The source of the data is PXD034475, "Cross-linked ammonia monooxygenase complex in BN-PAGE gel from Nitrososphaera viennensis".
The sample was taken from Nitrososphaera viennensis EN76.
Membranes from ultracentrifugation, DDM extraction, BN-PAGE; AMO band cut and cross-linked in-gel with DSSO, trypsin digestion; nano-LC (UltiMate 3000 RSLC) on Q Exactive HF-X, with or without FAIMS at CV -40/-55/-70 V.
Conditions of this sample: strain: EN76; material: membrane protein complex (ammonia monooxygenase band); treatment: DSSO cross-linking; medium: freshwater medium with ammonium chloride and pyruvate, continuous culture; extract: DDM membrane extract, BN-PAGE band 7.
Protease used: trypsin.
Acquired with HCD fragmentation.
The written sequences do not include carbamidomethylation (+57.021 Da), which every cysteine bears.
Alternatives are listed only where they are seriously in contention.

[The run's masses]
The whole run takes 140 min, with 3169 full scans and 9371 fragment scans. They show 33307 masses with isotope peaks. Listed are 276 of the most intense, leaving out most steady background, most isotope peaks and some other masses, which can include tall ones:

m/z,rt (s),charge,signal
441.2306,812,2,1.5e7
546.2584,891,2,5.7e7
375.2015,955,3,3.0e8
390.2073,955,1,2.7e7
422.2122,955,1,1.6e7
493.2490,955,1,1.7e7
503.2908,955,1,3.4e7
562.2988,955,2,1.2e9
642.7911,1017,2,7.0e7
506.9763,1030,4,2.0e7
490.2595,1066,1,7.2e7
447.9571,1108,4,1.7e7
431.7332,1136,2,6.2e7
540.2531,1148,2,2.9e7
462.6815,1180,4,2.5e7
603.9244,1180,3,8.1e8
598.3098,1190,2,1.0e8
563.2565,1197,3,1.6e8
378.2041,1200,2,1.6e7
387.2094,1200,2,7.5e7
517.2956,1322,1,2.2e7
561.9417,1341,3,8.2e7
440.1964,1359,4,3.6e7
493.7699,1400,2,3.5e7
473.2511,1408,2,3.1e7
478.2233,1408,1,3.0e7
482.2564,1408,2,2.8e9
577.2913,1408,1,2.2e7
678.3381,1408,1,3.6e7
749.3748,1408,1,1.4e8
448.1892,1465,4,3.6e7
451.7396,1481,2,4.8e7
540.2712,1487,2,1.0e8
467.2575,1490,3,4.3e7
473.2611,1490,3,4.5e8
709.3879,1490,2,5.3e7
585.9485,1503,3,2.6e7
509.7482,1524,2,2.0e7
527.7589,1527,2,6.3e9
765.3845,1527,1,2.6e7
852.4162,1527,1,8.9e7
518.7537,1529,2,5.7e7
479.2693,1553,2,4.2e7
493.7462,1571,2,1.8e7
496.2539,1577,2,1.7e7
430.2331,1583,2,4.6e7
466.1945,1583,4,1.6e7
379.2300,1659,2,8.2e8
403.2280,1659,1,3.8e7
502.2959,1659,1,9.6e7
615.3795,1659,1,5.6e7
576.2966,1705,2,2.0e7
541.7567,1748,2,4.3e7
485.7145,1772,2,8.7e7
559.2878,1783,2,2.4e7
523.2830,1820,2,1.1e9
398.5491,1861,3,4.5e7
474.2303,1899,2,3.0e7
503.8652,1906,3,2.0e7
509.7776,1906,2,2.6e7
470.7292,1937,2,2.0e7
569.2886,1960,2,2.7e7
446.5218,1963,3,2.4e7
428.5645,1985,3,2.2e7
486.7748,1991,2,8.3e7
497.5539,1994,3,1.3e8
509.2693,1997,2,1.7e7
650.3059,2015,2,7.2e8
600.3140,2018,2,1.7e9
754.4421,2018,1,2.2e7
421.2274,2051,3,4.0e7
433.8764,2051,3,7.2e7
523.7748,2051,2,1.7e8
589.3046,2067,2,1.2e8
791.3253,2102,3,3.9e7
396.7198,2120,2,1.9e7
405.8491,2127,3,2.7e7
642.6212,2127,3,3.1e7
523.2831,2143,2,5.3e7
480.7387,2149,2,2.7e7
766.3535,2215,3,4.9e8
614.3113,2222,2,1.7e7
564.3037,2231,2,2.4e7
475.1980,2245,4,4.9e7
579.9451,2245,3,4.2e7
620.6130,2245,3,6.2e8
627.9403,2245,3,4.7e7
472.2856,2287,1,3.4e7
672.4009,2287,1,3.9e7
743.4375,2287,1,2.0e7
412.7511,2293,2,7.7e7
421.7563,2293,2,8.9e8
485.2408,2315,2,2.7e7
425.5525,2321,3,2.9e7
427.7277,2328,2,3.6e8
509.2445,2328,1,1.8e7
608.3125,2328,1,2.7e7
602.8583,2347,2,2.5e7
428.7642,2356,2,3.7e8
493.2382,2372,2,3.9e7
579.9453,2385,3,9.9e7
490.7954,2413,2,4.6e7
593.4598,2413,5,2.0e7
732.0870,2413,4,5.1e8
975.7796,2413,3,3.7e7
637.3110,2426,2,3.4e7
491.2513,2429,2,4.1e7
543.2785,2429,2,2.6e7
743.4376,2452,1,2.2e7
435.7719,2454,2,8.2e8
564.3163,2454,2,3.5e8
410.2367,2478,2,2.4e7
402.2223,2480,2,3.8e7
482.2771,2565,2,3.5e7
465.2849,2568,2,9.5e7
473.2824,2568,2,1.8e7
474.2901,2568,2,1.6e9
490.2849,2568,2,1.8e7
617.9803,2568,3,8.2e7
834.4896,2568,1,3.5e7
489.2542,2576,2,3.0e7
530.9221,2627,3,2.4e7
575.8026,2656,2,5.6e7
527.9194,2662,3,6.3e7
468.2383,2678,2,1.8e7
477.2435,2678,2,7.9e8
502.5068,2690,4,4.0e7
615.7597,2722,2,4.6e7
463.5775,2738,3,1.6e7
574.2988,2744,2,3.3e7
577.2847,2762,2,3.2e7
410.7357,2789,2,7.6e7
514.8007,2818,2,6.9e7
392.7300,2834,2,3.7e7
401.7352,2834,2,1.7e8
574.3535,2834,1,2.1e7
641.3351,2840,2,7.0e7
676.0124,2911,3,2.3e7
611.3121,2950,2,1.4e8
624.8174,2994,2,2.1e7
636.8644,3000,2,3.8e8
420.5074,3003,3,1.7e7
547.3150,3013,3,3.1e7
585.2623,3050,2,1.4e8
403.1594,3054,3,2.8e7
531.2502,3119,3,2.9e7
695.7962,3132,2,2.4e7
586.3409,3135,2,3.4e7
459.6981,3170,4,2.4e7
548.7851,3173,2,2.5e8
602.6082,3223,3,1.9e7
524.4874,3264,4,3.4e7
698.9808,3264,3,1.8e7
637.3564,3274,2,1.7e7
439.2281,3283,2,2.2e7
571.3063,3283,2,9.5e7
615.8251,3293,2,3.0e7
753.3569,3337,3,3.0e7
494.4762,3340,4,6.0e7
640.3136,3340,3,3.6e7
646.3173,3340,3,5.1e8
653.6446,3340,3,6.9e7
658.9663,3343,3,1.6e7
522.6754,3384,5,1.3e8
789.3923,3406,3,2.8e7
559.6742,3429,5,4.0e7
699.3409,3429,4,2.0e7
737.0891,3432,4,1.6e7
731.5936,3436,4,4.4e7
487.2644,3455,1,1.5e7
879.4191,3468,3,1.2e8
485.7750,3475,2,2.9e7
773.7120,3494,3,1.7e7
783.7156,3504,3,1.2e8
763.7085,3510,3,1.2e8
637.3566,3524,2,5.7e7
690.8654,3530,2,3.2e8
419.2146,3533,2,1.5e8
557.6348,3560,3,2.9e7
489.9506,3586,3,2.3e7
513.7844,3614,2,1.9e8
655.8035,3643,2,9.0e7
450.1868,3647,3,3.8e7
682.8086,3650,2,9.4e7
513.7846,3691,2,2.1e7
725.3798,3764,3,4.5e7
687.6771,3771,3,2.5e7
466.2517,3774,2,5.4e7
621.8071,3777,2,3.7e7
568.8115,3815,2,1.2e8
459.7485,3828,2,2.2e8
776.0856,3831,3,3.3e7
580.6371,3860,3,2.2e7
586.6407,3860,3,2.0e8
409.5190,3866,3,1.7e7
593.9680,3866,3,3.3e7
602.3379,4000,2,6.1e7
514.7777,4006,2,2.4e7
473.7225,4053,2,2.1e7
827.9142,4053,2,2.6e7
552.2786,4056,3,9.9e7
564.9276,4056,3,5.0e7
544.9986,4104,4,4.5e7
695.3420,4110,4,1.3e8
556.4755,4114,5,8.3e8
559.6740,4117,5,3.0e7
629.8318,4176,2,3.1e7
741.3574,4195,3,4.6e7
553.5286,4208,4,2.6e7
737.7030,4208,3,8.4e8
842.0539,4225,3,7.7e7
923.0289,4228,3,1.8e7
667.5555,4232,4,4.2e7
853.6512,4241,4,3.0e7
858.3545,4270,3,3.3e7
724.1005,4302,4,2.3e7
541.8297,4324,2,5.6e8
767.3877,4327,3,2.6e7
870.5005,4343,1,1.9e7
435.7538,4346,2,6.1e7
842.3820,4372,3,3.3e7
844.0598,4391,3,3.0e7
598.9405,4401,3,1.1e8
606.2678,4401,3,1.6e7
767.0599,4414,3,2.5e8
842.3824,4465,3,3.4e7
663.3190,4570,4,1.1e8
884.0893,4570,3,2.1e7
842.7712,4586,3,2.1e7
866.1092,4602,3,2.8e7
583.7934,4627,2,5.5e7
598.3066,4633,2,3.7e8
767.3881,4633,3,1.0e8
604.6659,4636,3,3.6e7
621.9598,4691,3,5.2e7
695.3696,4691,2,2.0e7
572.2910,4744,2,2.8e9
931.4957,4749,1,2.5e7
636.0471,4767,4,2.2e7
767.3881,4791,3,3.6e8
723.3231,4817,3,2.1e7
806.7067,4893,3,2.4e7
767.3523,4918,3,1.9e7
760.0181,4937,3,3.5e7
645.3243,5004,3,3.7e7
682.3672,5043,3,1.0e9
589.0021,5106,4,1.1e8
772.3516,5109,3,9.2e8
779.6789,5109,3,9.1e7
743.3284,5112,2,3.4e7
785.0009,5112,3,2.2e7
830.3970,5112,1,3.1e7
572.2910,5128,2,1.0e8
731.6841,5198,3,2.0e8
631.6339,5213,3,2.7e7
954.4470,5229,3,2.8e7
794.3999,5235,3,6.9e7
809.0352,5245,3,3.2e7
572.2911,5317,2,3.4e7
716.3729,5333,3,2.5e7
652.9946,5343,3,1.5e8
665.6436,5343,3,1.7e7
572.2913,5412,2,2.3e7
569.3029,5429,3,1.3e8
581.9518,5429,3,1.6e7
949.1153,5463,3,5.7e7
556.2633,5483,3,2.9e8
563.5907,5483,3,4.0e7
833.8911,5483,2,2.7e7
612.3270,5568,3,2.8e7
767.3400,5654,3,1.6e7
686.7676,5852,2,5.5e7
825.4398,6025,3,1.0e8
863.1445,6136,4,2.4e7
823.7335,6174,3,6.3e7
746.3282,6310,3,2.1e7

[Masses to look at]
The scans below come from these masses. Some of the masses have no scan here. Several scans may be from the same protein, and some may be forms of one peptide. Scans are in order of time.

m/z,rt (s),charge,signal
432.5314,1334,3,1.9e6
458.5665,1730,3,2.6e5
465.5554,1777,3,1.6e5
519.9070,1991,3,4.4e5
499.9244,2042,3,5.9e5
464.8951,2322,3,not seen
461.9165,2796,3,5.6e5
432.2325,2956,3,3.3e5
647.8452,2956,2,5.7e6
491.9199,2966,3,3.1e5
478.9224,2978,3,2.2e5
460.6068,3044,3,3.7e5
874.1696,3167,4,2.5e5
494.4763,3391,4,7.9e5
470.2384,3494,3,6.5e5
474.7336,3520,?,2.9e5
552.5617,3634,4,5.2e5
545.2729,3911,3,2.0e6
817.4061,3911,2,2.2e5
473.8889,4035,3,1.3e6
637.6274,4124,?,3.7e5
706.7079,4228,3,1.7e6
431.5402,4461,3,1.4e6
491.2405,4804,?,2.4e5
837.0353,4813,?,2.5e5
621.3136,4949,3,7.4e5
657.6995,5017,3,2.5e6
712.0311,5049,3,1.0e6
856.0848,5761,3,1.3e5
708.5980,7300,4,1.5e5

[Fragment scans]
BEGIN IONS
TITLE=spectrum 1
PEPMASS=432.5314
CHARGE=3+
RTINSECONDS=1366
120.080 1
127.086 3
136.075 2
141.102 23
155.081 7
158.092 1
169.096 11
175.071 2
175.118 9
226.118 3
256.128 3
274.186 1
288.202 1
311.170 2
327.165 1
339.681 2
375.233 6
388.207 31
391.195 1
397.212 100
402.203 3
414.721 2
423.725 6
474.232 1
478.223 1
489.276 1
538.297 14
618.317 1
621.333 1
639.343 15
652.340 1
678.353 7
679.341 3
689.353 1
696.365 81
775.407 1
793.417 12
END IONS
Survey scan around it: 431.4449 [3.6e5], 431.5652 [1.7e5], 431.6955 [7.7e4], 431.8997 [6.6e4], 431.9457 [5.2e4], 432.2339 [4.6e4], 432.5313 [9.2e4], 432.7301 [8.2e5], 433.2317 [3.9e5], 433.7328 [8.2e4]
Candidates:
1. DSEQFAEADRK (prob. 0.90)
Protein: Chaperone protein DnaK (dnaK, A0A060HMF2)
Peak assignments: 120.080 imm. F, 175.071 a2, 474.232 y8-NH3^2+, 489.276 y4, 618.317 y5, 689.353 y6

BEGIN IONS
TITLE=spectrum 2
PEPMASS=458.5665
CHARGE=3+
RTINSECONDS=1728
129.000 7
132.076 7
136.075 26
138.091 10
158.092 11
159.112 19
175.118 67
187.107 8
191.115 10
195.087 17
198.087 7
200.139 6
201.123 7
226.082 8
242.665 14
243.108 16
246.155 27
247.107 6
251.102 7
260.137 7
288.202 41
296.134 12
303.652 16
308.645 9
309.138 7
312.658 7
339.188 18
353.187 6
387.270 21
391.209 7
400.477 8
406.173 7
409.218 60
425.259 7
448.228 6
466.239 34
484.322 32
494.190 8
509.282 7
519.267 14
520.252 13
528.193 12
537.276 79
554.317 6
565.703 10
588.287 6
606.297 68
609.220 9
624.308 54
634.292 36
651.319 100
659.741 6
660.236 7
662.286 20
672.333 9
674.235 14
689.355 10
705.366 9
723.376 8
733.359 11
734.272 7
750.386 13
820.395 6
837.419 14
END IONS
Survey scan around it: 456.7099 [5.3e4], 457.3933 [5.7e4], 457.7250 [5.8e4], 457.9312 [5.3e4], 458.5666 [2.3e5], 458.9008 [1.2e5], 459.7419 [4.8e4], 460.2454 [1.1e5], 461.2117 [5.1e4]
Candidates:
1. HGTIGASVNQYAR (prob. 0.99)
Protein: type I site-specific deoxyribonuclease (NVIE_022180, A0A060HLY9)
Peak assignments: 136.075 imm. Y, 158.092 y1-NH3, 159.112 int. SV-CO, 175.118 y1, 187.107 int. SV, 195.087 b2, 243.108 int. NQ, 246.155 y2, 260.137 b6-H2O^2+, 296.134 b3, 303.652 b7-H2O^2+, 312.658 b7^2+, 353.187 b8-H2O^2+, 391.209 b4-H2O, 406.173 int. NQY, 409.218 b4, 448.228 b5-H2O, 466.239 b5, 509.282 a6, 519.267 b6-H2O, 520.252 y4-NH3, 537.276 b6, 606.297 b7-H2O, 624.308 b7, 634.292 y5-NH3, 651.319 y5, 705.366 b8-H2O, 723.376 b8, 733.359 y6-NH3, 750.386 y6, 820.395 b9-NH3, 837.419 b9

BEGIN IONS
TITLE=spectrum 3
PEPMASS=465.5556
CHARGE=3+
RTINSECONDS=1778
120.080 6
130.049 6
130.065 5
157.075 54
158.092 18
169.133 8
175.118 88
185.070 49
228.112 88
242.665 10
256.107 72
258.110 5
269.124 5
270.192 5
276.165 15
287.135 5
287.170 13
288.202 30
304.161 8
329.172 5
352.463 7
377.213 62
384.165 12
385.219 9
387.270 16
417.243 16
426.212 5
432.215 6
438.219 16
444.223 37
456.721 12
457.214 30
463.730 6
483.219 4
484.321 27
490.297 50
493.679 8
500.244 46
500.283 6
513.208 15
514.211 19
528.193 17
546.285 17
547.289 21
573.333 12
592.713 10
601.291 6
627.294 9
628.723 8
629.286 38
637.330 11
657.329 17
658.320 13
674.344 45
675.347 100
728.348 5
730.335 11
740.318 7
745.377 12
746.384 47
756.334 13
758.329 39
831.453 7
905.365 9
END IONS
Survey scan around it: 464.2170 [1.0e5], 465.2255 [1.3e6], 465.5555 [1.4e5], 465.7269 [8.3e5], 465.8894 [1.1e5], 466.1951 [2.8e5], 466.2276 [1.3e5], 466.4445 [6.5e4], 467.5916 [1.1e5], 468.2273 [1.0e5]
Candidates:
1. RLDDEEM(ox)ITTR (prob. 0.99)
Protein: ABC efflux transporter, ATP-binding protein, Drug Exporter-1 (DrugE1) Family (NVIE_019700, A0A060HRS3)
Peak assignments: 158.092 y1-NH3, 175.118 y1, 270.192 b2, 276.165 y2, 377.213 y3, 385.219 b3, 444.223 precursor-CH4SO^3+, 483.219 b4-NH3, 490.297 y4, 500.244 b4, 573.333 y5-CH4SO, 601.291 a5, 629.286 b5, 637.330 y5, 730.335 a6, 740.318 b6-H2O, 758.329 b6, 905.365 b7

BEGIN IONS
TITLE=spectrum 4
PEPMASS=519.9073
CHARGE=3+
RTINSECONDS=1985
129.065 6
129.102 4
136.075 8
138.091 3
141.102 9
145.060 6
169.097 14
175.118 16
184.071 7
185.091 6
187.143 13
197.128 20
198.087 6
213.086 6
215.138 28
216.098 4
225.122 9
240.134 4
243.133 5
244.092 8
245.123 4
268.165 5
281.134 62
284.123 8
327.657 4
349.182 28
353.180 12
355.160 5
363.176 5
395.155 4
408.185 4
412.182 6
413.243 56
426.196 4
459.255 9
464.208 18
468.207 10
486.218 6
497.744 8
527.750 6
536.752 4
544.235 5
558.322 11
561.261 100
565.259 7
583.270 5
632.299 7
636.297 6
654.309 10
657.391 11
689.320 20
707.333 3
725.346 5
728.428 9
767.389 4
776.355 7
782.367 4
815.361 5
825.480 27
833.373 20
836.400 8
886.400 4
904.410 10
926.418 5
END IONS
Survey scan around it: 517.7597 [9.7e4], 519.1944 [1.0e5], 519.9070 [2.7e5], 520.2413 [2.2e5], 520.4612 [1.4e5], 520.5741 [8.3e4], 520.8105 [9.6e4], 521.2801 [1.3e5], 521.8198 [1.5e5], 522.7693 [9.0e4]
Candidates:
1. EIQDPAAGSGAPDSSR (prob. 0.99)
Protein: Peptidase (NVIE_027700, A0A060HUE1)
Peak assignments: 129.065 int. AG, 141.102 int. PA-CO, 145.060 int. GS, 169.097 int. PA, 175.118 y1, 185.091 int. DP-CO, 198.087 int. AGS-H2O, 213.086 int. DP, 215.138 a2, 216.098 int. AGS, 225.122 b2-H2O, 240.134 int. PAA, 243.133 b2, 244.092 int. QD, 245.123 y2-NH3, 281.134 y5^2+, 284.123 int. DPA, 349.182 y3, 353.180 b3-H2O, 355.160 int. DPAA, 408.185 y9-H2O^2+, 412.182 int. QDPA, 464.208 y4, 468.207 b4-H2O, 486.218 b4, 527.750 y12-H2O^2+, 536.752 y12^2+, 544.235 y5-NH3, 561.261 y5, 565.259 b5-H2O, 583.270 b5, 632.299 y6, 636.297 b6-H2O, 654.309 b6, 689.320 y7, 707.333 b7-H2O, 725.346 b7, 776.355 y8, 782.367 b8, 815.361 y9-H2O, 833.373 y9, 886.400 y10-H2O, 904.410 y10, 926.418 b10

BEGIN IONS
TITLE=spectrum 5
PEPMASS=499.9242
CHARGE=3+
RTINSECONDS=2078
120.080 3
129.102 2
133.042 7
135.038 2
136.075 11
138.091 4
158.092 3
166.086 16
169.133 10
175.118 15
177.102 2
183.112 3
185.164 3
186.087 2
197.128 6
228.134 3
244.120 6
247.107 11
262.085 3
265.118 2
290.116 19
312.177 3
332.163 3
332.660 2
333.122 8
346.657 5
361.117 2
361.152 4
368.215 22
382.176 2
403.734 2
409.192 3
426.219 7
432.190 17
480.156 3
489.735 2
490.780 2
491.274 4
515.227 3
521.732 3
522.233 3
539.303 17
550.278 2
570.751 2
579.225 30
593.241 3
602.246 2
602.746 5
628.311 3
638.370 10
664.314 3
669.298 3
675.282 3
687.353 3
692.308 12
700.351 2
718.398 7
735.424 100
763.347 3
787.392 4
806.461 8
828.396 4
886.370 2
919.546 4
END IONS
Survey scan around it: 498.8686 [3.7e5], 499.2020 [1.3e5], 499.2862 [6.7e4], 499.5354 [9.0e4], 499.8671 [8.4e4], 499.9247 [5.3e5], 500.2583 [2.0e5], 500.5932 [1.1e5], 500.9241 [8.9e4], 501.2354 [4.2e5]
Candidates:
1. VM(ox)NAM(ox)LAPVINHR (prob. 0.99)
Protein: Uncharacterized aminotransferase OR putativesoluble hydrogenase, small subunit (NVIE_011960, A0A060HFQ8)
Peak assignments: 158.092 y1-NH3, 169.133 int. PV-CO, 175.118 y1, 183.112 b2-CH4SO, 186.087 int. NA, 197.128 int. PV, 228.134 int. IN, 247.107 b2, 262.085 int. M(ox)N, 312.177 y2, 332.163 int. AM(ox)L, 333.122 int. M(ox)NA, 361.152 b3, 368.215 y6^2+, 403.734 y7^2+, 409.192 y3-NH3, 426.219 y3, 432.190 b4, 480.156 int. M(ox)NAM(ox), 515.227 b5-CH4SO, 539.303 y4, 579.225 b5, 628.311 b6-CH4SO, 638.370 y5, 664.314 a6, 675.282 b6-NH3, 692.308 b6, 718.398 y6-NH3, 735.424 y6, 763.347 b7, 806.461 y7, 919.546 y8

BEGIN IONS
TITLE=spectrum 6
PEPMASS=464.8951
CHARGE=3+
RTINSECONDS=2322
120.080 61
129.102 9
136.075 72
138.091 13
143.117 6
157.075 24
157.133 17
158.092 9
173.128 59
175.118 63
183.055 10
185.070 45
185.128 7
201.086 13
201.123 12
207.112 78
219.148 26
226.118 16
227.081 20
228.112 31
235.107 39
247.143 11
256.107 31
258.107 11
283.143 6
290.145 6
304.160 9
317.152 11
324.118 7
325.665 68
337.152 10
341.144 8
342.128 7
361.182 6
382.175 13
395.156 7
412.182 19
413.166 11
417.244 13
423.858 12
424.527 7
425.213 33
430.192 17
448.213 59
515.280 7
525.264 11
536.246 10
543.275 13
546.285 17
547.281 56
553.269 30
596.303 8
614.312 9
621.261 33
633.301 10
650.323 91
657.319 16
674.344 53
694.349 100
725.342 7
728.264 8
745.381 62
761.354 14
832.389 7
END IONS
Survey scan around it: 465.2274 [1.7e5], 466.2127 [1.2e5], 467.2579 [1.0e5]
Candidates:
1. QETAIAEPQSYR (prob. 0.99)
Protein: Uncharacterized protein (NVIE_005330, A0A060HDC1)
Peak assignments: 136.075 imm. Y, 158.092 y1-NH3, 175.118 y1, 258.107 b2, 317.152 y5-NH3^2+, 325.665 y5^2+, 341.144 b3-H2O, 342.128 b3-NH3, 412.182 b4-H2O, 413.166 b4-NH3, 425.213 y3, 430.192 b4, 515.280 a5, 525.264 b5-H2O, 536.246 y4-NH3, 543.275 b5, 553.269 y4, 596.303 b6-H2O, 614.312 b6, 633.301 y5-NH3, 650.323 y5, 725.342 b7-H2O, 761.354 y6-H2O, 832.389 y7-H2O

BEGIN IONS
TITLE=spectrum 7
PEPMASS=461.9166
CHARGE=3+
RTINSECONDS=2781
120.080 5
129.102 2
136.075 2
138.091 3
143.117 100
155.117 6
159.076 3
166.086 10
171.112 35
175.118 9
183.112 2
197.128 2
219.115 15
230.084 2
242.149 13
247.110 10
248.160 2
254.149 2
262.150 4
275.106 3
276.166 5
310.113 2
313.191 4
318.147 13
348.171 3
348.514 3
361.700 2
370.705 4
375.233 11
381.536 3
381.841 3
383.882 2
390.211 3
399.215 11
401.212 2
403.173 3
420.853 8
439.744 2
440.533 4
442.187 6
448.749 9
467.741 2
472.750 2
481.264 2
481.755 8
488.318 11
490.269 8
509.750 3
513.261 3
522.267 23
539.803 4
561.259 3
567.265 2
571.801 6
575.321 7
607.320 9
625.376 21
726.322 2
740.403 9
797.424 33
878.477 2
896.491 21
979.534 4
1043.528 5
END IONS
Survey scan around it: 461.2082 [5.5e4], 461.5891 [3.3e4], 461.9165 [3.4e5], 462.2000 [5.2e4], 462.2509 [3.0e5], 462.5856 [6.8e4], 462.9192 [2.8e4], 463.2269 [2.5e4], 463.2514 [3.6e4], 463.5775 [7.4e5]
Candidates:
1. GIAVM(ox)VGN(deam)HIVTR (prob. 0.99)
Protein: Uncharacterized protein (NVIE_005330, A0A060HDC1)
Peak assignments: 143.117 a2, 171.112 b2, 175.118 y1, 219.115 int. VM(ox)-CO, 242.149 b3, 247.110 int. VM(ox), 276.166 y2, 310.113 int. GN(deam)H, 313.191 y5^2+, 318.147 int. AVM(ox), 361.700 y6-H2O^2+, 370.705 y6^2+, 375.233 y3, 381.536 y10^3+, 390.211 y7-H2O^2+, 399.215 y7^2+, 439.744 y8-H2O^2+, 448.749 y8^2+, 488.318 y4, 490.269 y9-CH4SO^2+, 513.261 y9-H2O^2+, 522.267 y9^2+, 539.803 y10-CH4SO^2+, 571.801 y10^2+, 575.321 y11-CH4SO^2+, 607.320 y11^2+, 625.376 y5, 740.403 y6, 797.424 y7, 878.477 y8-H2O, 896.491 y8, 979.534 y9-CH4SO, 1043.528 y9

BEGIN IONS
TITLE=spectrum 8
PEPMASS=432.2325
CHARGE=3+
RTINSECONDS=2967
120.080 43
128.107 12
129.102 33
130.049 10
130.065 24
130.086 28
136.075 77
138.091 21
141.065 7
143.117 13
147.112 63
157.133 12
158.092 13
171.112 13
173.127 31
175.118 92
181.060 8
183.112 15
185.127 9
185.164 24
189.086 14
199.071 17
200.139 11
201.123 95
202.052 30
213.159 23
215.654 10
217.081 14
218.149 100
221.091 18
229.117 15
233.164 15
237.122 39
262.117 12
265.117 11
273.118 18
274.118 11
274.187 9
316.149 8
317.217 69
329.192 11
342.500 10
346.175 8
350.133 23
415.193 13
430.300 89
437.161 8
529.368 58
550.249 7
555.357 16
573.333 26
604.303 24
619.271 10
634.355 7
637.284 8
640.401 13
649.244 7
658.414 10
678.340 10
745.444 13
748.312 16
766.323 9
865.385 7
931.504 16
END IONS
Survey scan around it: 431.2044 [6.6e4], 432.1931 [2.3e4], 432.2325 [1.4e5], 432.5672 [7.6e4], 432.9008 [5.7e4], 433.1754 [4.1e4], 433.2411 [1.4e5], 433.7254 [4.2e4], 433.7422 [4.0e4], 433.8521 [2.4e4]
Candidates:
1. VTYGESEVLVAK (prob. 0.99)
Protein: Stomatin-like protein (NVIE_014050, A0A060HG84)
Peak assignments: 129.102 y1-H2O, 130.086 y1-NH3, 136.075 imm. Y, 143.117 int. VA-CO, 147.112 y1, 171.112 int. VA, 173.127 a2, 183.112 b2-H2O, 185.164 int. VL-CO, 189.086 int. ES-CO, 199.071 int. ES-H2O, 200.139 y2-H2O, 201.123 b2, 213.159 int. VL, 215.654 y4^2+, 217.081 int. ES, 218.149 y2, 221.091 int. YG, 229.117 int. EV, 237.122 int. TY-CO, 265.117 int. TY, 316.149 int. SEV, 317.217 y3, 346.175 b3-H2O, 350.133 int. YGE, 430.300 y4, 529.368 y5, 550.249 b5, 619.271 b6-H2O, 637.284 b6, 640.401 y6-H2O, 658.414 y6, 745.444 y7, 748.312 b7-H2O, 766.323 b7, 865.385 b8, 931.504 y9

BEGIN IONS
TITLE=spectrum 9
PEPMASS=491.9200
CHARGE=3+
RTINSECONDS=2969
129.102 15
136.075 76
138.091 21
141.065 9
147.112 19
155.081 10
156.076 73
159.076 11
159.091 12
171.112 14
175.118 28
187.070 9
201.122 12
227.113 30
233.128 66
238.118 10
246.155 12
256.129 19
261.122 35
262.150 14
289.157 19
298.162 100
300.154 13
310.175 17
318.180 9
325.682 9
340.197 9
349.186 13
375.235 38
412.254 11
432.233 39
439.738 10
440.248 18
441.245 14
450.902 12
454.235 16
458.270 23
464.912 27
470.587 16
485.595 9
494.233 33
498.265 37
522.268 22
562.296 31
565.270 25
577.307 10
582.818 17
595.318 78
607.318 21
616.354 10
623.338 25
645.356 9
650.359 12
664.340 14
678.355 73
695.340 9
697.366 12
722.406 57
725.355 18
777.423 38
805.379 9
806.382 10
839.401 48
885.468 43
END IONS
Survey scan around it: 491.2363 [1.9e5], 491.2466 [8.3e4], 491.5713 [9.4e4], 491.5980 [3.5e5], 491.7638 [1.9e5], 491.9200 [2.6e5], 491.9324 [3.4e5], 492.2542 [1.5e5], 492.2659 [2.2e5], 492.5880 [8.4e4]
Candidates:
1. IREYYNLM(ox)ISR (prob. 0.99)
Protein: Vitamin B12-dependent ribonucleotide reductase (nrdZ, A0A060HI75)
Peak assignments: 136.075 imm. Y, 175.118 y1, 262.150 y2, 318.180 y5^2+, 375.235 y3, 458.270 y4-CH4SO, 470.587 precursor-CH4SO^3+, 522.268 y4, 562.296 b4, 697.366 a5, 725.355 b5, 839.401 b6

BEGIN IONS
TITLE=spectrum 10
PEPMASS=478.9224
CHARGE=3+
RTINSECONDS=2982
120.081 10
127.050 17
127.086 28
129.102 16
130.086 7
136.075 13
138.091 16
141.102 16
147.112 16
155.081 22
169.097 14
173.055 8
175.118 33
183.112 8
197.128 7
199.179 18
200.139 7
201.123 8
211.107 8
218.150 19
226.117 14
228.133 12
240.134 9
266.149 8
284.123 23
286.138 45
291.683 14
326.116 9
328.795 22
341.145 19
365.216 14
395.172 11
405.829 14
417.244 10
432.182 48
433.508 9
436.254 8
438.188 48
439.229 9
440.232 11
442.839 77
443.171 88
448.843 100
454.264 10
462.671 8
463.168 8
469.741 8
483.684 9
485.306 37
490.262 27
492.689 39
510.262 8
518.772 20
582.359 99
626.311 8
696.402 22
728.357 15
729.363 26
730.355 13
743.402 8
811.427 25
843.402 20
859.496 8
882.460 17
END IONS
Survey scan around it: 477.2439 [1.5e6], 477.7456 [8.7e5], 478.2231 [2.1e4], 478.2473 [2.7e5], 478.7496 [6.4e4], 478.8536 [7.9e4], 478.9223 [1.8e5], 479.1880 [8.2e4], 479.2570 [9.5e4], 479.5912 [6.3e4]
Candidates:
1. GDIIGPADNPPAVAK (prob. 0.99)
Protein: Elongation factor 1-alpha (ef1a, A0A060HQ54)
Peak assignments: 129.102 y1-H2O, 130.086 y1-NH3, 147.112 y1, 173.055 b2, 200.139 y2-H2O, 201.123 y2-NH3, 218.150 y2, 226.117 int. GPA, 266.149 int. PPA, 284.123 int. PAD, 286.138 b3, 291.683 y6^2+, 341.145 int. GPAD, 365.216 int. PPAV, 436.254 int. PPAVA, 485.306 y5, 490.262 y10^2+, 510.262 y11-NH3^2+, 518.772 y11^2+, 582.359 y6, 696.402 y7, 811.427 y8, 882.460 y9

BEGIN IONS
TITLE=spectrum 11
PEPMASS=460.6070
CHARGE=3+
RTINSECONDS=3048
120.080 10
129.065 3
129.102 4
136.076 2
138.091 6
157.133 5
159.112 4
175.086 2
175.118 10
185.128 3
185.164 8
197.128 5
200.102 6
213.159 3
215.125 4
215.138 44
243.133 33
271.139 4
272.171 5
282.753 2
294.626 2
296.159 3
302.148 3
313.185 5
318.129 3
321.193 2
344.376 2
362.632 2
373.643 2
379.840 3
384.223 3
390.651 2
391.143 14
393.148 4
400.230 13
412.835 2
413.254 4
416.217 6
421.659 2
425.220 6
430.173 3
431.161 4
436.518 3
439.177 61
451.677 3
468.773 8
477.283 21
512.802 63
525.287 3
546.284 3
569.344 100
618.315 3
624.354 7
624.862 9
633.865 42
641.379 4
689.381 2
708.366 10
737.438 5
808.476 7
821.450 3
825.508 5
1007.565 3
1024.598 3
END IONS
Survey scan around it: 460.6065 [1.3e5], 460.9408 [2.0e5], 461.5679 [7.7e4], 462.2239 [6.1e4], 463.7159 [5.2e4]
Candidates:
1. LEIAQALVNRPR (prob. 0.99)
Protein: ABC efflux transporter, ATP-binding protein, Drug Exporter-1 (DrugE1) Family (NVIE_019700, A0A060HRS3)
Peak assignments: 157.133 int. IA-CO, 175.118 y1, 185.128 int. IA, 185.164 int. LV-CO, 200.102 int. AQ, 213.159 int. LV, 215.138 a2, 243.133 b2, 271.139 int. AQA, 272.171 y2, 313.185 int. IAQ, 321.193 y5^2+, 384.223 int. IAQA, 413.254 y7^2+, 468.773 y8-NH3^2+, 477.283 y8^2+, 512.802 y9^2+, 525.287 y4-NH3, 569.344 y10^2+, 624.354 y5-NH3, 624.862 y11-H2O^2+, 633.865 y11^2+, 641.379 y5, 737.438 y6-NH3, 808.476 y7-NH3, 825.508 y7, 1007.565 y9-NH3, 1024.598 y9

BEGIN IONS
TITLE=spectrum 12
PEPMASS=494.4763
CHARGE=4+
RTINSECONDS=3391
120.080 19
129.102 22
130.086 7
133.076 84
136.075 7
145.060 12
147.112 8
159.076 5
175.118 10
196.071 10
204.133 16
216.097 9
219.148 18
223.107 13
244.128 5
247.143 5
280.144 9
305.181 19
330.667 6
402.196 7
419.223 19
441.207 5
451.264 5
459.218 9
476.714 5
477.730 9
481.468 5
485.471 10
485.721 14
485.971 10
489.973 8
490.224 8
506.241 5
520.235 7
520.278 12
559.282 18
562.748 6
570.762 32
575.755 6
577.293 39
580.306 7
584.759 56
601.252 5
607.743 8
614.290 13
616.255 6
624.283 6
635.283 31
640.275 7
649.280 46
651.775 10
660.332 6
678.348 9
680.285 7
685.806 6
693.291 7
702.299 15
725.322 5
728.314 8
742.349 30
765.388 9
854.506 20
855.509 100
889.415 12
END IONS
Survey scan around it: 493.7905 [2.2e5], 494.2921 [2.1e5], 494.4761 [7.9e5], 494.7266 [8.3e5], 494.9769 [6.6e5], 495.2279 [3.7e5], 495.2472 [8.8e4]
Candidates: no peptide assigned

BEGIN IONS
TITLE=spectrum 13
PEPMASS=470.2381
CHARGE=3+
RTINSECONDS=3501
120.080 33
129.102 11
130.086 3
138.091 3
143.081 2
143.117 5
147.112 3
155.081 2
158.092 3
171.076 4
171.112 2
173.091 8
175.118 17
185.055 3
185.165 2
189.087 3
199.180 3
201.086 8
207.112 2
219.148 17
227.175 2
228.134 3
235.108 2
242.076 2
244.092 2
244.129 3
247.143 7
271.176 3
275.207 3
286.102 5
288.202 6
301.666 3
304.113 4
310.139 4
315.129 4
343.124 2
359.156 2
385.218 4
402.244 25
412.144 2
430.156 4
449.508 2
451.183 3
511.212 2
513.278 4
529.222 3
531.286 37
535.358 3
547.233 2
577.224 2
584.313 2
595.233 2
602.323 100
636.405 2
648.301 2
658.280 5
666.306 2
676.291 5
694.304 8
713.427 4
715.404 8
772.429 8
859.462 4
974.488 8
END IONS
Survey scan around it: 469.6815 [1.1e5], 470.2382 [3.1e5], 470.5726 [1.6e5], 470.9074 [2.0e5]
Candidates:
1. VFSTDSGIAENLR (prob. 0.99)
Protein: Peptide/opine/nickel ABC uptake transporter, permease protein (dppC, A0A060HKX8)
Peak assignments: 120.080 imm. F, 143.117 int. GI-CO, 158.092 y1-NH3, 171.076 int. ST-H2O, 171.112 int. GI, 173.091 int. AE-CO, 175.118 y1, 189.087 int. ST, 201.086 int. AE, 207.112 int. FS-CO, 219.148 a2, 228.134 int. NL, 235.108 int. FS, 244.092 int. EN, 247.143 b2, 271.176 y2-NH3, 286.102 int. STD-H2O, 288.202 y2, 301.666 y5^2+, 304.113 int. STD, 315.129 int. AEN, 385.218 y3-NH3, 402.244 y3, 451.183 int. FSTD, 513.278 y4-H2O, 531.286 y4, 584.313 y5-H2O, 602.323 y5, 666.306 a7, 676.291 b7-H2O, 694.304 b7, 715.404 y6, 772.429 y7, 859.462 y8, 974.488 y9

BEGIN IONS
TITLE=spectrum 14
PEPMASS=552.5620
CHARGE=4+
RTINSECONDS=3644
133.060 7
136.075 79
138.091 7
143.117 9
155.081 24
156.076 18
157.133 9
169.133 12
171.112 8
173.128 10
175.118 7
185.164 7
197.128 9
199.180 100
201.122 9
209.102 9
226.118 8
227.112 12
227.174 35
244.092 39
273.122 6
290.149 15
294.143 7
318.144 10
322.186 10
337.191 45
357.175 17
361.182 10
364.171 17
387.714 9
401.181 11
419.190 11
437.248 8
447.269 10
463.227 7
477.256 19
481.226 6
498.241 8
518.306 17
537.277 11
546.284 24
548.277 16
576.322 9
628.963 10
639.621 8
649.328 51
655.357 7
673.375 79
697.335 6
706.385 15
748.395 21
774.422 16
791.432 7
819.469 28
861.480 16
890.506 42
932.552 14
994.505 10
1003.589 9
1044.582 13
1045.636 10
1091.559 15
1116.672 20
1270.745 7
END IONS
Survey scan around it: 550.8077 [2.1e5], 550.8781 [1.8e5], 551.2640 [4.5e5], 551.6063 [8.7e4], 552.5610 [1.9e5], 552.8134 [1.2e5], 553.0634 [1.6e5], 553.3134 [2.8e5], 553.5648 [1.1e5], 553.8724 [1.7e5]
Candidates:
1. IIVISHPTAIAPGYTPVLHAH (prob. 0.99)
Protein: Elongation factor 1-alpha (ef1a, A0A060HQ54)
Peak assignments: 136.075 imm. Y, 155.081 int. PG, 156.076 y1, 169.133 int. PV-CO, 173.128 int. IS-CO, 197.128 int. PV, 199.180 a2, 201.122 int. IS, 209.102 y2-H2O, 226.118 int. APG, 227.112 y2, 227.174 b2, 318.144 int. PGY, 322.186 int. LHA, 337.191 y6^2+, 364.171 y3, 387.714 y7^2+, 419.190 int. PGYT, 437.248 int. VISH, 447.269 int. PVLH, 477.256 y4, 518.306 int. PVLHA, 537.277 y10-H2O^2+, 546.284 y10^2+, 576.322 y5, 673.375 y6, 774.422 y7, 932.552 b9, 994.505 y9, 1045.636 b10, 1091.559 y10, 1116.672 b11, 1270.745 b13

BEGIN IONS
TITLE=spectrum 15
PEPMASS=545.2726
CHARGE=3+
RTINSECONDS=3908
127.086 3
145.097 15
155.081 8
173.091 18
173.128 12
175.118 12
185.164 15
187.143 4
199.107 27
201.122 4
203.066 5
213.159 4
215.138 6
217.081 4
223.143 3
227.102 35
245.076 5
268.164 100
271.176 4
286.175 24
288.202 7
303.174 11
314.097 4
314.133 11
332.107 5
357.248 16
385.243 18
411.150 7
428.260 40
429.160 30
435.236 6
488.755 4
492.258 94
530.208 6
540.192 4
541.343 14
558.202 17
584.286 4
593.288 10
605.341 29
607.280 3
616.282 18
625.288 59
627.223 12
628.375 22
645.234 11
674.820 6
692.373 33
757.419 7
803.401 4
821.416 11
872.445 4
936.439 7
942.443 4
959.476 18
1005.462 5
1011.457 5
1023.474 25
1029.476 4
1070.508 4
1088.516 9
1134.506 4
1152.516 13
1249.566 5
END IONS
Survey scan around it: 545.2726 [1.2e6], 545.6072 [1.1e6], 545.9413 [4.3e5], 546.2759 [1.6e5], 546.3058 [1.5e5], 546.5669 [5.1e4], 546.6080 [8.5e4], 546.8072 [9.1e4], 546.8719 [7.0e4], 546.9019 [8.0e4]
Candidates:
1. ATLVPESDESLGM(ox)LR (prob. 0.99)
Protein: Large ribosomal subunit protein uL30 (rpl30p, A0A060HK13)
Peak assignments: 145.097 a2, 155.081 b2-H2O, 173.091 b2, 173.128 int. SL-CO, 175.118 y1, 185.164 int. LV-CO, 187.143 int. TL-CO, 199.107 int. PE-CO, 201.122 int. SL, 203.066 int. SD, 213.159 int. LV, 215.138 int. TL, 217.081 int. ES, 227.102 int. PE, 245.076 int. DE, 268.164 b3-H2O, 271.176 y2-NH3, 286.175 b3, 288.202 y2, 303.174 y5^2+, 314.097 int. ESD-H2O, 314.133 int. PES, 332.107 int. ESD, 357.248 a4, 385.243 b4, 428.260 y4-CH4SO, 429.160 int. PESD, 435.236 y3, 492.258 y4, 541.343 y5-CH4SO, 558.202 int. PESDE, 593.288 y11-CH4SO^2+, 605.341 y5, 616.282 y11-H2O^2+, 625.288 y11^2+, 628.375 y6-CH4SO, 645.234 int. PESDES, 674.820 y12^2+, 692.373 y6, 757.419 y7-CH4SO, 803.401 y7-H2O, 821.416 y7, 872.445 y8-CH4SO, 936.439 y8, 942.443 b9, 959.476 y9-CH4SO, 1005.462 y9-H2O, 1011.457 b10-H2O, 1023.474 y9, 1029.476 b10, 1088.516 y10-CH4SO, 1134.506 y10-H2O, 1152.516 y10, 1249.566 y11

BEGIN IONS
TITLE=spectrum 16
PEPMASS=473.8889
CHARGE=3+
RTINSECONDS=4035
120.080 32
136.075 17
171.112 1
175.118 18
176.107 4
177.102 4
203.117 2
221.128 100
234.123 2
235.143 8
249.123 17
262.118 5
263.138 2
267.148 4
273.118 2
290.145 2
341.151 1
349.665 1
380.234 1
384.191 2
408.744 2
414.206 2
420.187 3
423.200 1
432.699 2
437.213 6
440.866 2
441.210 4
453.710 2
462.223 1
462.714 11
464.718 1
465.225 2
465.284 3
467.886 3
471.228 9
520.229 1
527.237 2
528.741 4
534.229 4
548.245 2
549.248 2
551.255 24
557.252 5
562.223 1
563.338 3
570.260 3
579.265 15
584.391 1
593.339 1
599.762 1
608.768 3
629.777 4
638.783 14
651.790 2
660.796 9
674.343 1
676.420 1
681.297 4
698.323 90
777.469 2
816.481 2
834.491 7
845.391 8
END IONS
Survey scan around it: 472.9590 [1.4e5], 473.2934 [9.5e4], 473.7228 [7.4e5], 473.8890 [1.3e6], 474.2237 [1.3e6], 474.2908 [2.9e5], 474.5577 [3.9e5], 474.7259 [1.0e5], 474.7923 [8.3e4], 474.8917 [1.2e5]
Candidates: not identified

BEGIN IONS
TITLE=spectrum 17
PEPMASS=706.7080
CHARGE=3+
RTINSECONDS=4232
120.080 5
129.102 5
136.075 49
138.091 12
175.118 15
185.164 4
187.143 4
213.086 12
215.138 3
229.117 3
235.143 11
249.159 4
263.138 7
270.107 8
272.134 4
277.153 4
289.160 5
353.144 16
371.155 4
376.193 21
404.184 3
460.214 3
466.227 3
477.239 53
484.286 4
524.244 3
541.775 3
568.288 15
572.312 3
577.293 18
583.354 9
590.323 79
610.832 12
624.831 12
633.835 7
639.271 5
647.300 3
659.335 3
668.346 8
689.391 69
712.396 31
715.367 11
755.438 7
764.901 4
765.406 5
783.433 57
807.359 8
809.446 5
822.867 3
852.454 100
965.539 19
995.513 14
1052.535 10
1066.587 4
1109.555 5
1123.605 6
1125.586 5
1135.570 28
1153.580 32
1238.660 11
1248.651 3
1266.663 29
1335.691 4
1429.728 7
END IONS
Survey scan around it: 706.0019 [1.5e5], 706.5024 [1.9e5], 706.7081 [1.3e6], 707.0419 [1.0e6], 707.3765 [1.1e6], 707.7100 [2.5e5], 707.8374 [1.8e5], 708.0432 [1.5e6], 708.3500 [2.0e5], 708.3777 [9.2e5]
Candidates:
1. IRDVVEAPDGTLYVLTSNR (prob. 0.99)
Protein: Putative PQQ dependent glucose 1-dehydrogenase (NVIE_023630, A0A060HMB7)
Peak assignments: 136.075 imm. Y, 175.118 y1, 187.143 int. TL-CO, 213.086 int. PD, 215.138 int. TL, 229.117 int. VE, 235.143 int. YV-CO, 249.159 int. LY-CO, 263.138 int. YV, 270.107 int. PDG, 272.134 y2-NH3, 277.153 int. LY, 289.160 y2, 371.155 int. PDGT, 376.193 y3, 460.214 y4-NH3, 477.239 y4, 484.286 b4, 568.288 b11-H2O^2+, 572.312 y5-H2O, 577.293 b11^2+, 583.354 b5, 590.323 y5, 624.831 b12-H2O^2+, 633.835 b12^2+, 647.300 int. PDGTLY, 659.335 y12-H2O^2+, 668.346 y12^2+, 689.391 y6, 712.396 b6, 715.367 b13^2+, 755.438 a7, 764.901 b14^2+, 765.406 b14^2+ isotope, 783.433 b7, 852.454 y7, 965.539 y8, 995.513 b9, 1052.535 b10, 1066.587 y9, 1123.605 y10, 1125.586 a11, 1135.570 b11-H2O, 1153.580 b11, 1248.651 b12-H2O, 1266.663 b12, 1335.691 y12, 1429.728 b13

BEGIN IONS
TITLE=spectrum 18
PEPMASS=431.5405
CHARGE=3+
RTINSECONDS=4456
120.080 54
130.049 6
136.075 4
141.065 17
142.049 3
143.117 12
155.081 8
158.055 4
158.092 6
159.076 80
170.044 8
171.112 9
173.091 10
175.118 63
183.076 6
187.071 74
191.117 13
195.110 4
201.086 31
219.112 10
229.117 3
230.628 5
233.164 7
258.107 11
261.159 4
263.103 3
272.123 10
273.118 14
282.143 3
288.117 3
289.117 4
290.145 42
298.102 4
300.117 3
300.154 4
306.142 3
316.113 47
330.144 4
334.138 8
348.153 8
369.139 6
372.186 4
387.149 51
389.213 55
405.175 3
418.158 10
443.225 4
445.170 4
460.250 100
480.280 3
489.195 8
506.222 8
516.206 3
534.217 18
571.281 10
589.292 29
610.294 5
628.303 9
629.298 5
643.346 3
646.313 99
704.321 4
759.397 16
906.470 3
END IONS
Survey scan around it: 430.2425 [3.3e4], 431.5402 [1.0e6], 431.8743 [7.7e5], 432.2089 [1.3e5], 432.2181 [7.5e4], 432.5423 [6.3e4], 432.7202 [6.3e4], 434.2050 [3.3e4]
Candidates:
1. DAEAFLGEAVDR (prob. 0.99)
Protein: Chaperone protein DnaK (dnaK, A0A060HMF2)
Peak assignments: 120.080 imm. F, 143.117 int. LG-CO, 158.092 y1-NH3, 159.076 a2, 171.112 int. LG, 173.091 int. AE-CO, 175.118 y1, 183.076 int. AE-H2O, 187.071 b2, 191.117 int. AF-CO, 195.110 y3^2+, 201.086 int. AE, 219.112 int. AF, 230.628 y4^2+, 233.164 int. FL-CO, 258.107 int. GEA, 261.159 int. FL, 272.123 int. AEA, 273.118 y2-NH3, 282.143 int. LGE-H2O, 288.117 a3, 290.145 y2, 298.102 b3-H2O, 300.154 int. LGE, 316.113 b3, 330.144 int. EAF-H2O, 348.153 int. EAF, 369.139 b4-H2O, 372.186 y3-NH3, 387.149 b4, 389.213 y3, 443.225 y4-NH3, 460.250 y4, 506.222 a5, 516.206 b5-H2O, 534.217 b5, 571.281 y5-H2O, 589.292 y5, 628.303 y6-H2O, 646.313 y6, 704.321 b7, 759.397 y7, 906.470 y8

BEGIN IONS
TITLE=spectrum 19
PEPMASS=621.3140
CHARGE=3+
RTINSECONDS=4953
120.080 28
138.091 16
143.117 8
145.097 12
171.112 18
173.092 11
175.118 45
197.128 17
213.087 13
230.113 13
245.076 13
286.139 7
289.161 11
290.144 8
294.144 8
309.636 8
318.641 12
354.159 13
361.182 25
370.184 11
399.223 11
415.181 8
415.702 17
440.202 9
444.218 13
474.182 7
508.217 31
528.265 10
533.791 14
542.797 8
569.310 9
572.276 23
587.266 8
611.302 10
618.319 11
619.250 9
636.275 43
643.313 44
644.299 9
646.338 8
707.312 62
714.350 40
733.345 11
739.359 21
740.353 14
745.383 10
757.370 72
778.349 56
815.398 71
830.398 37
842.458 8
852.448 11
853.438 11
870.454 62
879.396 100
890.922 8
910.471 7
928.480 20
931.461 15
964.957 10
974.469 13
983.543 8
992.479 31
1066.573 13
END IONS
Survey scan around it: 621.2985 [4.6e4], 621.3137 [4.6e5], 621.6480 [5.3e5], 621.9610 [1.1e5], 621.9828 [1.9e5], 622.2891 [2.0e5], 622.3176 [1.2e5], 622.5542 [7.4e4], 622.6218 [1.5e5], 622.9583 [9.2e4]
Candidates:
1. LGLDETQILTAAQM(ox)ADR (prob. 0.99)
Protein: Luciferase-like monooxygenase family protein (NVIE_015060, A0A060HKE5)
Peak assignments: 143.117 a2, 145.097 int. TA-CO, 171.112 b2, 173.092 int. TA, 175.118 y1, 230.113 int. TQ, 245.076 int. DE, 286.139 int. GLD, 290.144 y2, 309.636 y5-H2O^2+, 318.641 y5^2+, 354.159 y6^2+, 361.182 y3, 399.223 b4, 415.181 int. GLDE, 440.202 y8^2+, 444.218 y4-CH4SO, 474.182 int. DETQ, 508.217 y4, 528.265 b5, 572.276 y5-CH4SO, 611.302 b6-H2O, 619.250 y5-NH3, 636.275 y5, 643.313 y6-CH4SO, 707.312 y6, 714.350 y7-CH4SO, 739.359 b7-H2O, 757.370 b7, 778.349 y7, 815.398 y8-CH4SO, 842.458 a8, 852.448 b8-H2O, 870.454 b8, 879.396 y8, 928.480 y9-CH4SO, 931.461 precursor^2+, 974.469 y9-H2O, 983.543 b9, 992.479 y9, 1066.573 b10-H2O

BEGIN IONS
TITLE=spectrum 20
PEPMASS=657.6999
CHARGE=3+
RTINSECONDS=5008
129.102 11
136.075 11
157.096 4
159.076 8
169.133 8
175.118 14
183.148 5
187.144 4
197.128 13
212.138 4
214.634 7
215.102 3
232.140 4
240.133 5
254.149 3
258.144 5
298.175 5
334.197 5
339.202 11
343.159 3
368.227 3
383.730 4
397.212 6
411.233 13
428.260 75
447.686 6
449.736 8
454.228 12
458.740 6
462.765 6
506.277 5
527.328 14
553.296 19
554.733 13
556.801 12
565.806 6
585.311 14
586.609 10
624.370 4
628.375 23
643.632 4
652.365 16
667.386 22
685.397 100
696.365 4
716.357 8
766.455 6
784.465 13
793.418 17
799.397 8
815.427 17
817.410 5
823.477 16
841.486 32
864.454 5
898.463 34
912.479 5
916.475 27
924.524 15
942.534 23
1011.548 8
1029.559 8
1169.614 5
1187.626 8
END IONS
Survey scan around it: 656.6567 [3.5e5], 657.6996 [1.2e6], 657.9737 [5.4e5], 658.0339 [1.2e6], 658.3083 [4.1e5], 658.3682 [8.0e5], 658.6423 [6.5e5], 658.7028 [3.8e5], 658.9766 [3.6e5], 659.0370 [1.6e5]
Candidates:
1. VPIQDVYTITGVGTVPVGR (prob. 0.98)
Protein: Elongation factor 1-alpha (ef1a, A0A060HQ54)
Peak assignments: 129.102 int. GV-CO, 136.075 imm. Y, 157.096 int. GV, 159.076 int. TG, 169.133 a2, 175.118 y1, 197.128 b2, 214.634 y4^2+, 215.102 int. DV, 232.140 y2, 240.133 int. TGV-H2O, 254.149 int. PVG, 258.144 int. TGV, 298.175 int. TVP, 334.197 y7-H2O^2+, 339.202 int. PIQ, 343.159 int. QDV, 383.730 y8-H2O^2+, 411.233 y4-NH3, 428.260 y4, 454.228 int. PIQD, 462.765 y10-H2O^2+, 527.328 y5, 553.296 b5, 624.370 a6, 628.375 y6, 652.365 b6, 667.386 y7-H2O, 685.397 y7, 716.357 int. PIQDVY, 766.455 y8-H2O, 784.465 y8, 815.427 b7, 823.477 y9-H2O, 841.486 y9, 898.463 b8-H2O, 916.475 b8, 924.524 y10-H2O, 942.534 y10, 1011.548 b9-H2O, 1029.559 b9, 1169.614 b11-H2O, 1187.626 b11

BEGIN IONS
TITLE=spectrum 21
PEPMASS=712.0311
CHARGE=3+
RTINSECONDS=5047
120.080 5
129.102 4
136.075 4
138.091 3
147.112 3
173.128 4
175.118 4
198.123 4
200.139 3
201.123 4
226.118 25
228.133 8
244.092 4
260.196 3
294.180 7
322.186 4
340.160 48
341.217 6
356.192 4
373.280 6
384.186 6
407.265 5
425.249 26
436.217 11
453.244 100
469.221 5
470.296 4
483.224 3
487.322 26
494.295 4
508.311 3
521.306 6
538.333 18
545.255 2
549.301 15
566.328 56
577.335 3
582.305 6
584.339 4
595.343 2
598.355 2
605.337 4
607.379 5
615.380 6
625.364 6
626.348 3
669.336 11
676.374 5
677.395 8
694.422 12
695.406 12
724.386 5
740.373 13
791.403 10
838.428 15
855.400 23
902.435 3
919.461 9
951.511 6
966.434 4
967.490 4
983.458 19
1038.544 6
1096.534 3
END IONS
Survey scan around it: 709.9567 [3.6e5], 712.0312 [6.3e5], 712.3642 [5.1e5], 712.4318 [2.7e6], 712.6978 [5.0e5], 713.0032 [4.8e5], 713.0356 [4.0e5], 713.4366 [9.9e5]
Candidates:
1. ISPPVLTSENIQDASIM(ox)FR (prob. 0.99)
Protein: Peptidase (NVIE_027700, A0A060HUE1)
Peak assignments: 120.080 imm. F, 173.128 a2, 175.118 y1, 201.123 b2, 322.186 y2, 469.221 y3, 483.224 y8-H2O^2+, 494.295 b5, 582.305 y4, 605.337 y5-CH4SO, 607.379 b6, 669.336 y5, 676.374 y6-CH4SO, 740.373 y6, 791.403 y7-CH4SO, 855.400 y7, 919.461 y8-CH4SO, 966.434 y8-NH3, 967.490 y17^2+, 983.458 y8, 1038.544 b10, 1096.534 y9

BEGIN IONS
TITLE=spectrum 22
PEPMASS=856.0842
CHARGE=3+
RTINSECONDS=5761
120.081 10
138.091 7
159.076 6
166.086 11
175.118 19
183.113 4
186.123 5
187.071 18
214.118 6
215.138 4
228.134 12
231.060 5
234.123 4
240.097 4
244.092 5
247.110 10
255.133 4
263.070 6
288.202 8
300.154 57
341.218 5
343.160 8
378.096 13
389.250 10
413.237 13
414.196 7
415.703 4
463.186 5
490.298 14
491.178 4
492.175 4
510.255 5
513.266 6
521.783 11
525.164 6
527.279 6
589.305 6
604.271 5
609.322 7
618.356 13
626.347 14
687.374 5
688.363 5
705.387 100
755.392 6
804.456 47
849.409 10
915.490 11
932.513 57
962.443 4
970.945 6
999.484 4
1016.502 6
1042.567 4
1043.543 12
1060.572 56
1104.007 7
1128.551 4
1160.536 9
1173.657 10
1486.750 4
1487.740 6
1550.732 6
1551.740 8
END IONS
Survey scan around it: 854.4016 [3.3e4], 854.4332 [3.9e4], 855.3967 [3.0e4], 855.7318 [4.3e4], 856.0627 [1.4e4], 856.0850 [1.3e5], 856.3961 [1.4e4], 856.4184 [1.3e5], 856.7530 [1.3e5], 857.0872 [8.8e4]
Candidates:
1. DAILNVENFN(deam)DM(ox)IQQVSQTTLR (prob. 0.95)
Protein: Stomatin-like protein (NVIE_014050, A0A060HG84)
Peak assignments: 120.081 imm. F, 159.076 a2, 175.118 y1, 186.123 y3-H2O^2+, 187.071 b2, 214.118 int. NV, 215.138 int. TL, 228.134 int. LN, 231.060 int. N(deam)D, 244.092 int. EN, 263.070 int. DM(ox), 288.202 y2, 300.154 b3, 341.218 int. ILN, 343.160 int. NVE, 378.096 int. N(deam)DM(ox), 389.250 y3, 413.237 b4, 490.298 y4, 491.178 int. N(deam)DM(ox)I, 510.255 b5-NH3, 521.783 y9-H2O^2+, 525.164 int. FN(deam)DM(ox), 527.279 b5, 609.322 b6-NH3, 618.356 y5, 626.347 b6, 687.374 y6-H2O, 688.363 y6-NH3, 705.387 y6, 755.392 b7, 804.456 y7, 849.409 y14^2+, 915.490 y8-NH3, 932.513 y8, 962.443 y16-NH3^2+, 970.945 y16^2+, 999.484 b9-NH3, 1016.502 b9, 1042.567 y9-H2O, 1043.543 y9-NH3, 1060.572 y9, 1173.657 y10, 1486.750 y13-CH4SO, 1550.732 y13, 1551.740 y13 isotope

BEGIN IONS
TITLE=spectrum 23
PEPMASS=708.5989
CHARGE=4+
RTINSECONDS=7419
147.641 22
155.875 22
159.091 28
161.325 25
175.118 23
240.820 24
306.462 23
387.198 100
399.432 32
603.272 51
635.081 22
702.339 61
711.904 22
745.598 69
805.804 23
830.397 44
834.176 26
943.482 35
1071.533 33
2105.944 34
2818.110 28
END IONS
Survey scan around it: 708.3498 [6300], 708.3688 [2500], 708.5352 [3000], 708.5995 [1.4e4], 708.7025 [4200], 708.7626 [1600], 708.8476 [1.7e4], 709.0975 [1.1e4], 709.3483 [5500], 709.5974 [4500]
Candidates: no confident match
Seems to contain ions of: NDDGLLGVTASITM(ox)ANGIQLQVTDPDR, charge 4, m/z 708.35; its peaks: 175.118 y1, 387.198 y3, 603.272 y5, 702.339 y6, 830.397 y7, 943.482 y8

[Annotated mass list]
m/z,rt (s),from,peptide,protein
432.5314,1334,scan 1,DSEQFAEADRK,dnaK
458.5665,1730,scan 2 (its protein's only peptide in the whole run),HGTIGASVNQYAR,type I site-specific deoxyribonuclease (A0A060HLY9) (rests on one peptide)
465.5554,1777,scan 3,RLDDEEM(ox)ITTR,"ABC efflux transporter, ATP-binding protein, Drug Exporter-1 (DrugE1) Family (A0A060HRS3)"
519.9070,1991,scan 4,EIQDPAAGSGAPDSSR,Peptidase (A0A060HUE1)
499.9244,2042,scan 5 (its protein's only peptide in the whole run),VM(ox)NAM(ox)LAPVINHR,"Uncharacterized aminotransferase OR putativesoluble hydrogenase, small subunit (A0A060HFQ8) (rests on one peptide)"
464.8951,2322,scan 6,QETAIAEPQSYR,Uncharacterized protein (A0A060HDC1)
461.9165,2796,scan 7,GIAVM(ox)VGN(deam)HIVTR,Uncharacterized protein (A0A060HDC1)
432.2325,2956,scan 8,VTYGESEVLVAK,Stomatin-like protein (A0A060HG84)
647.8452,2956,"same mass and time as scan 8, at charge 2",VTYGESEVLVAK,Stomatin-like protein (A0A060HG84)
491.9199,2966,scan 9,IREYYNLM(ox)ISR,nrdZ
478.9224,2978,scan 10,GDIIGPADNPPAVAK,ef1a
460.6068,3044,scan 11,LEIAQALVNRPR,"ABC efflux transporter, ATP-binding protein, Drug Exporter-1 (DrugE1) Family (A0A060HRS3)"
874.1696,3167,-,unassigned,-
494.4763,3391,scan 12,unassigned,-
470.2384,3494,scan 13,VFSTDSGIAENLR,dppC
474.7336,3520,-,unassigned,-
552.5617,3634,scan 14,IIVISHPTAIAPGYTPVLHAH,ef1a
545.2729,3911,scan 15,ATLVPESDESLGM(ox)LR,rpl30p
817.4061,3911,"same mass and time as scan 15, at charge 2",ATLVPESDESLGM(ox)LR,rpl30p
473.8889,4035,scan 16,unassigned,-
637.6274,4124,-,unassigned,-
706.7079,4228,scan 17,IRDVVEAPDGTLYVLTSNR,Putative PQQ dependent glucose 1-dehydrogenase (A0A060HMB7)
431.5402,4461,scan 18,DAEAFLGEAVDR,dnaK
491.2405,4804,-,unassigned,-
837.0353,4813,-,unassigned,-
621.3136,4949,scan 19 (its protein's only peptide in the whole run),LGLDETQILTAAQM(ox)ADR,Luciferase-like monooxygenase family protein (A0A060HKE5) (rests on one peptide)
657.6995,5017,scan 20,VPIQDVYTITGVGTVPVGR,ef1a
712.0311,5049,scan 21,ISPPVLTSENIQDASIM(ox)FR,Peptidase (A0A060HUE1)
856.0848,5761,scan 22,DAILNVENFN(deam)DM(ox)IQQVSQTTLR,Stomatin-like protein (A0A060HG84)
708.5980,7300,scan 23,unassigned,-

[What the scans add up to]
- Scans 1 and 18: 2 peptides of Chaperone protein DnaK (dnaK, A0A060HMF2). These scans cover residues 106-117 and 496-506 of its 612 residues.
- Scans 3 and 11: 2 peptides of ABC efflux transporter, ATP-binding protein, Drug Exporter-1 (DrugE1) Family (NVIE_019700, A0A060HRS3). These scans cover residues 179-190 and 357-367 of its 386 residues.
- Scans 4 and 21: 2 peptides of Peptidase (NVIE_027700, A0A060HUE1). These scans cover residues 71-89 and 441-456 of its 504 residues.
- Scans 6 and 7: 2 peptides of Uncharacterized protein (NVIE_005330, A0A060HDC1). These scans cover residues 251-263 and 416-427 of its 565 residues.
- Scans 8 and 22: 2 peptides of Stomatin-like protein (NVIE_014050, A0A060HG84). These scans cover residues 138-159 and 228-239 of its 318 residues.
- Scans 10, 14 and 20: 3 peptides of Elongation factor 1-alpha (ef1a, A0A060HQ54). These scans cover residues 236-254, 311-325 and 331-351 of its 437 residues.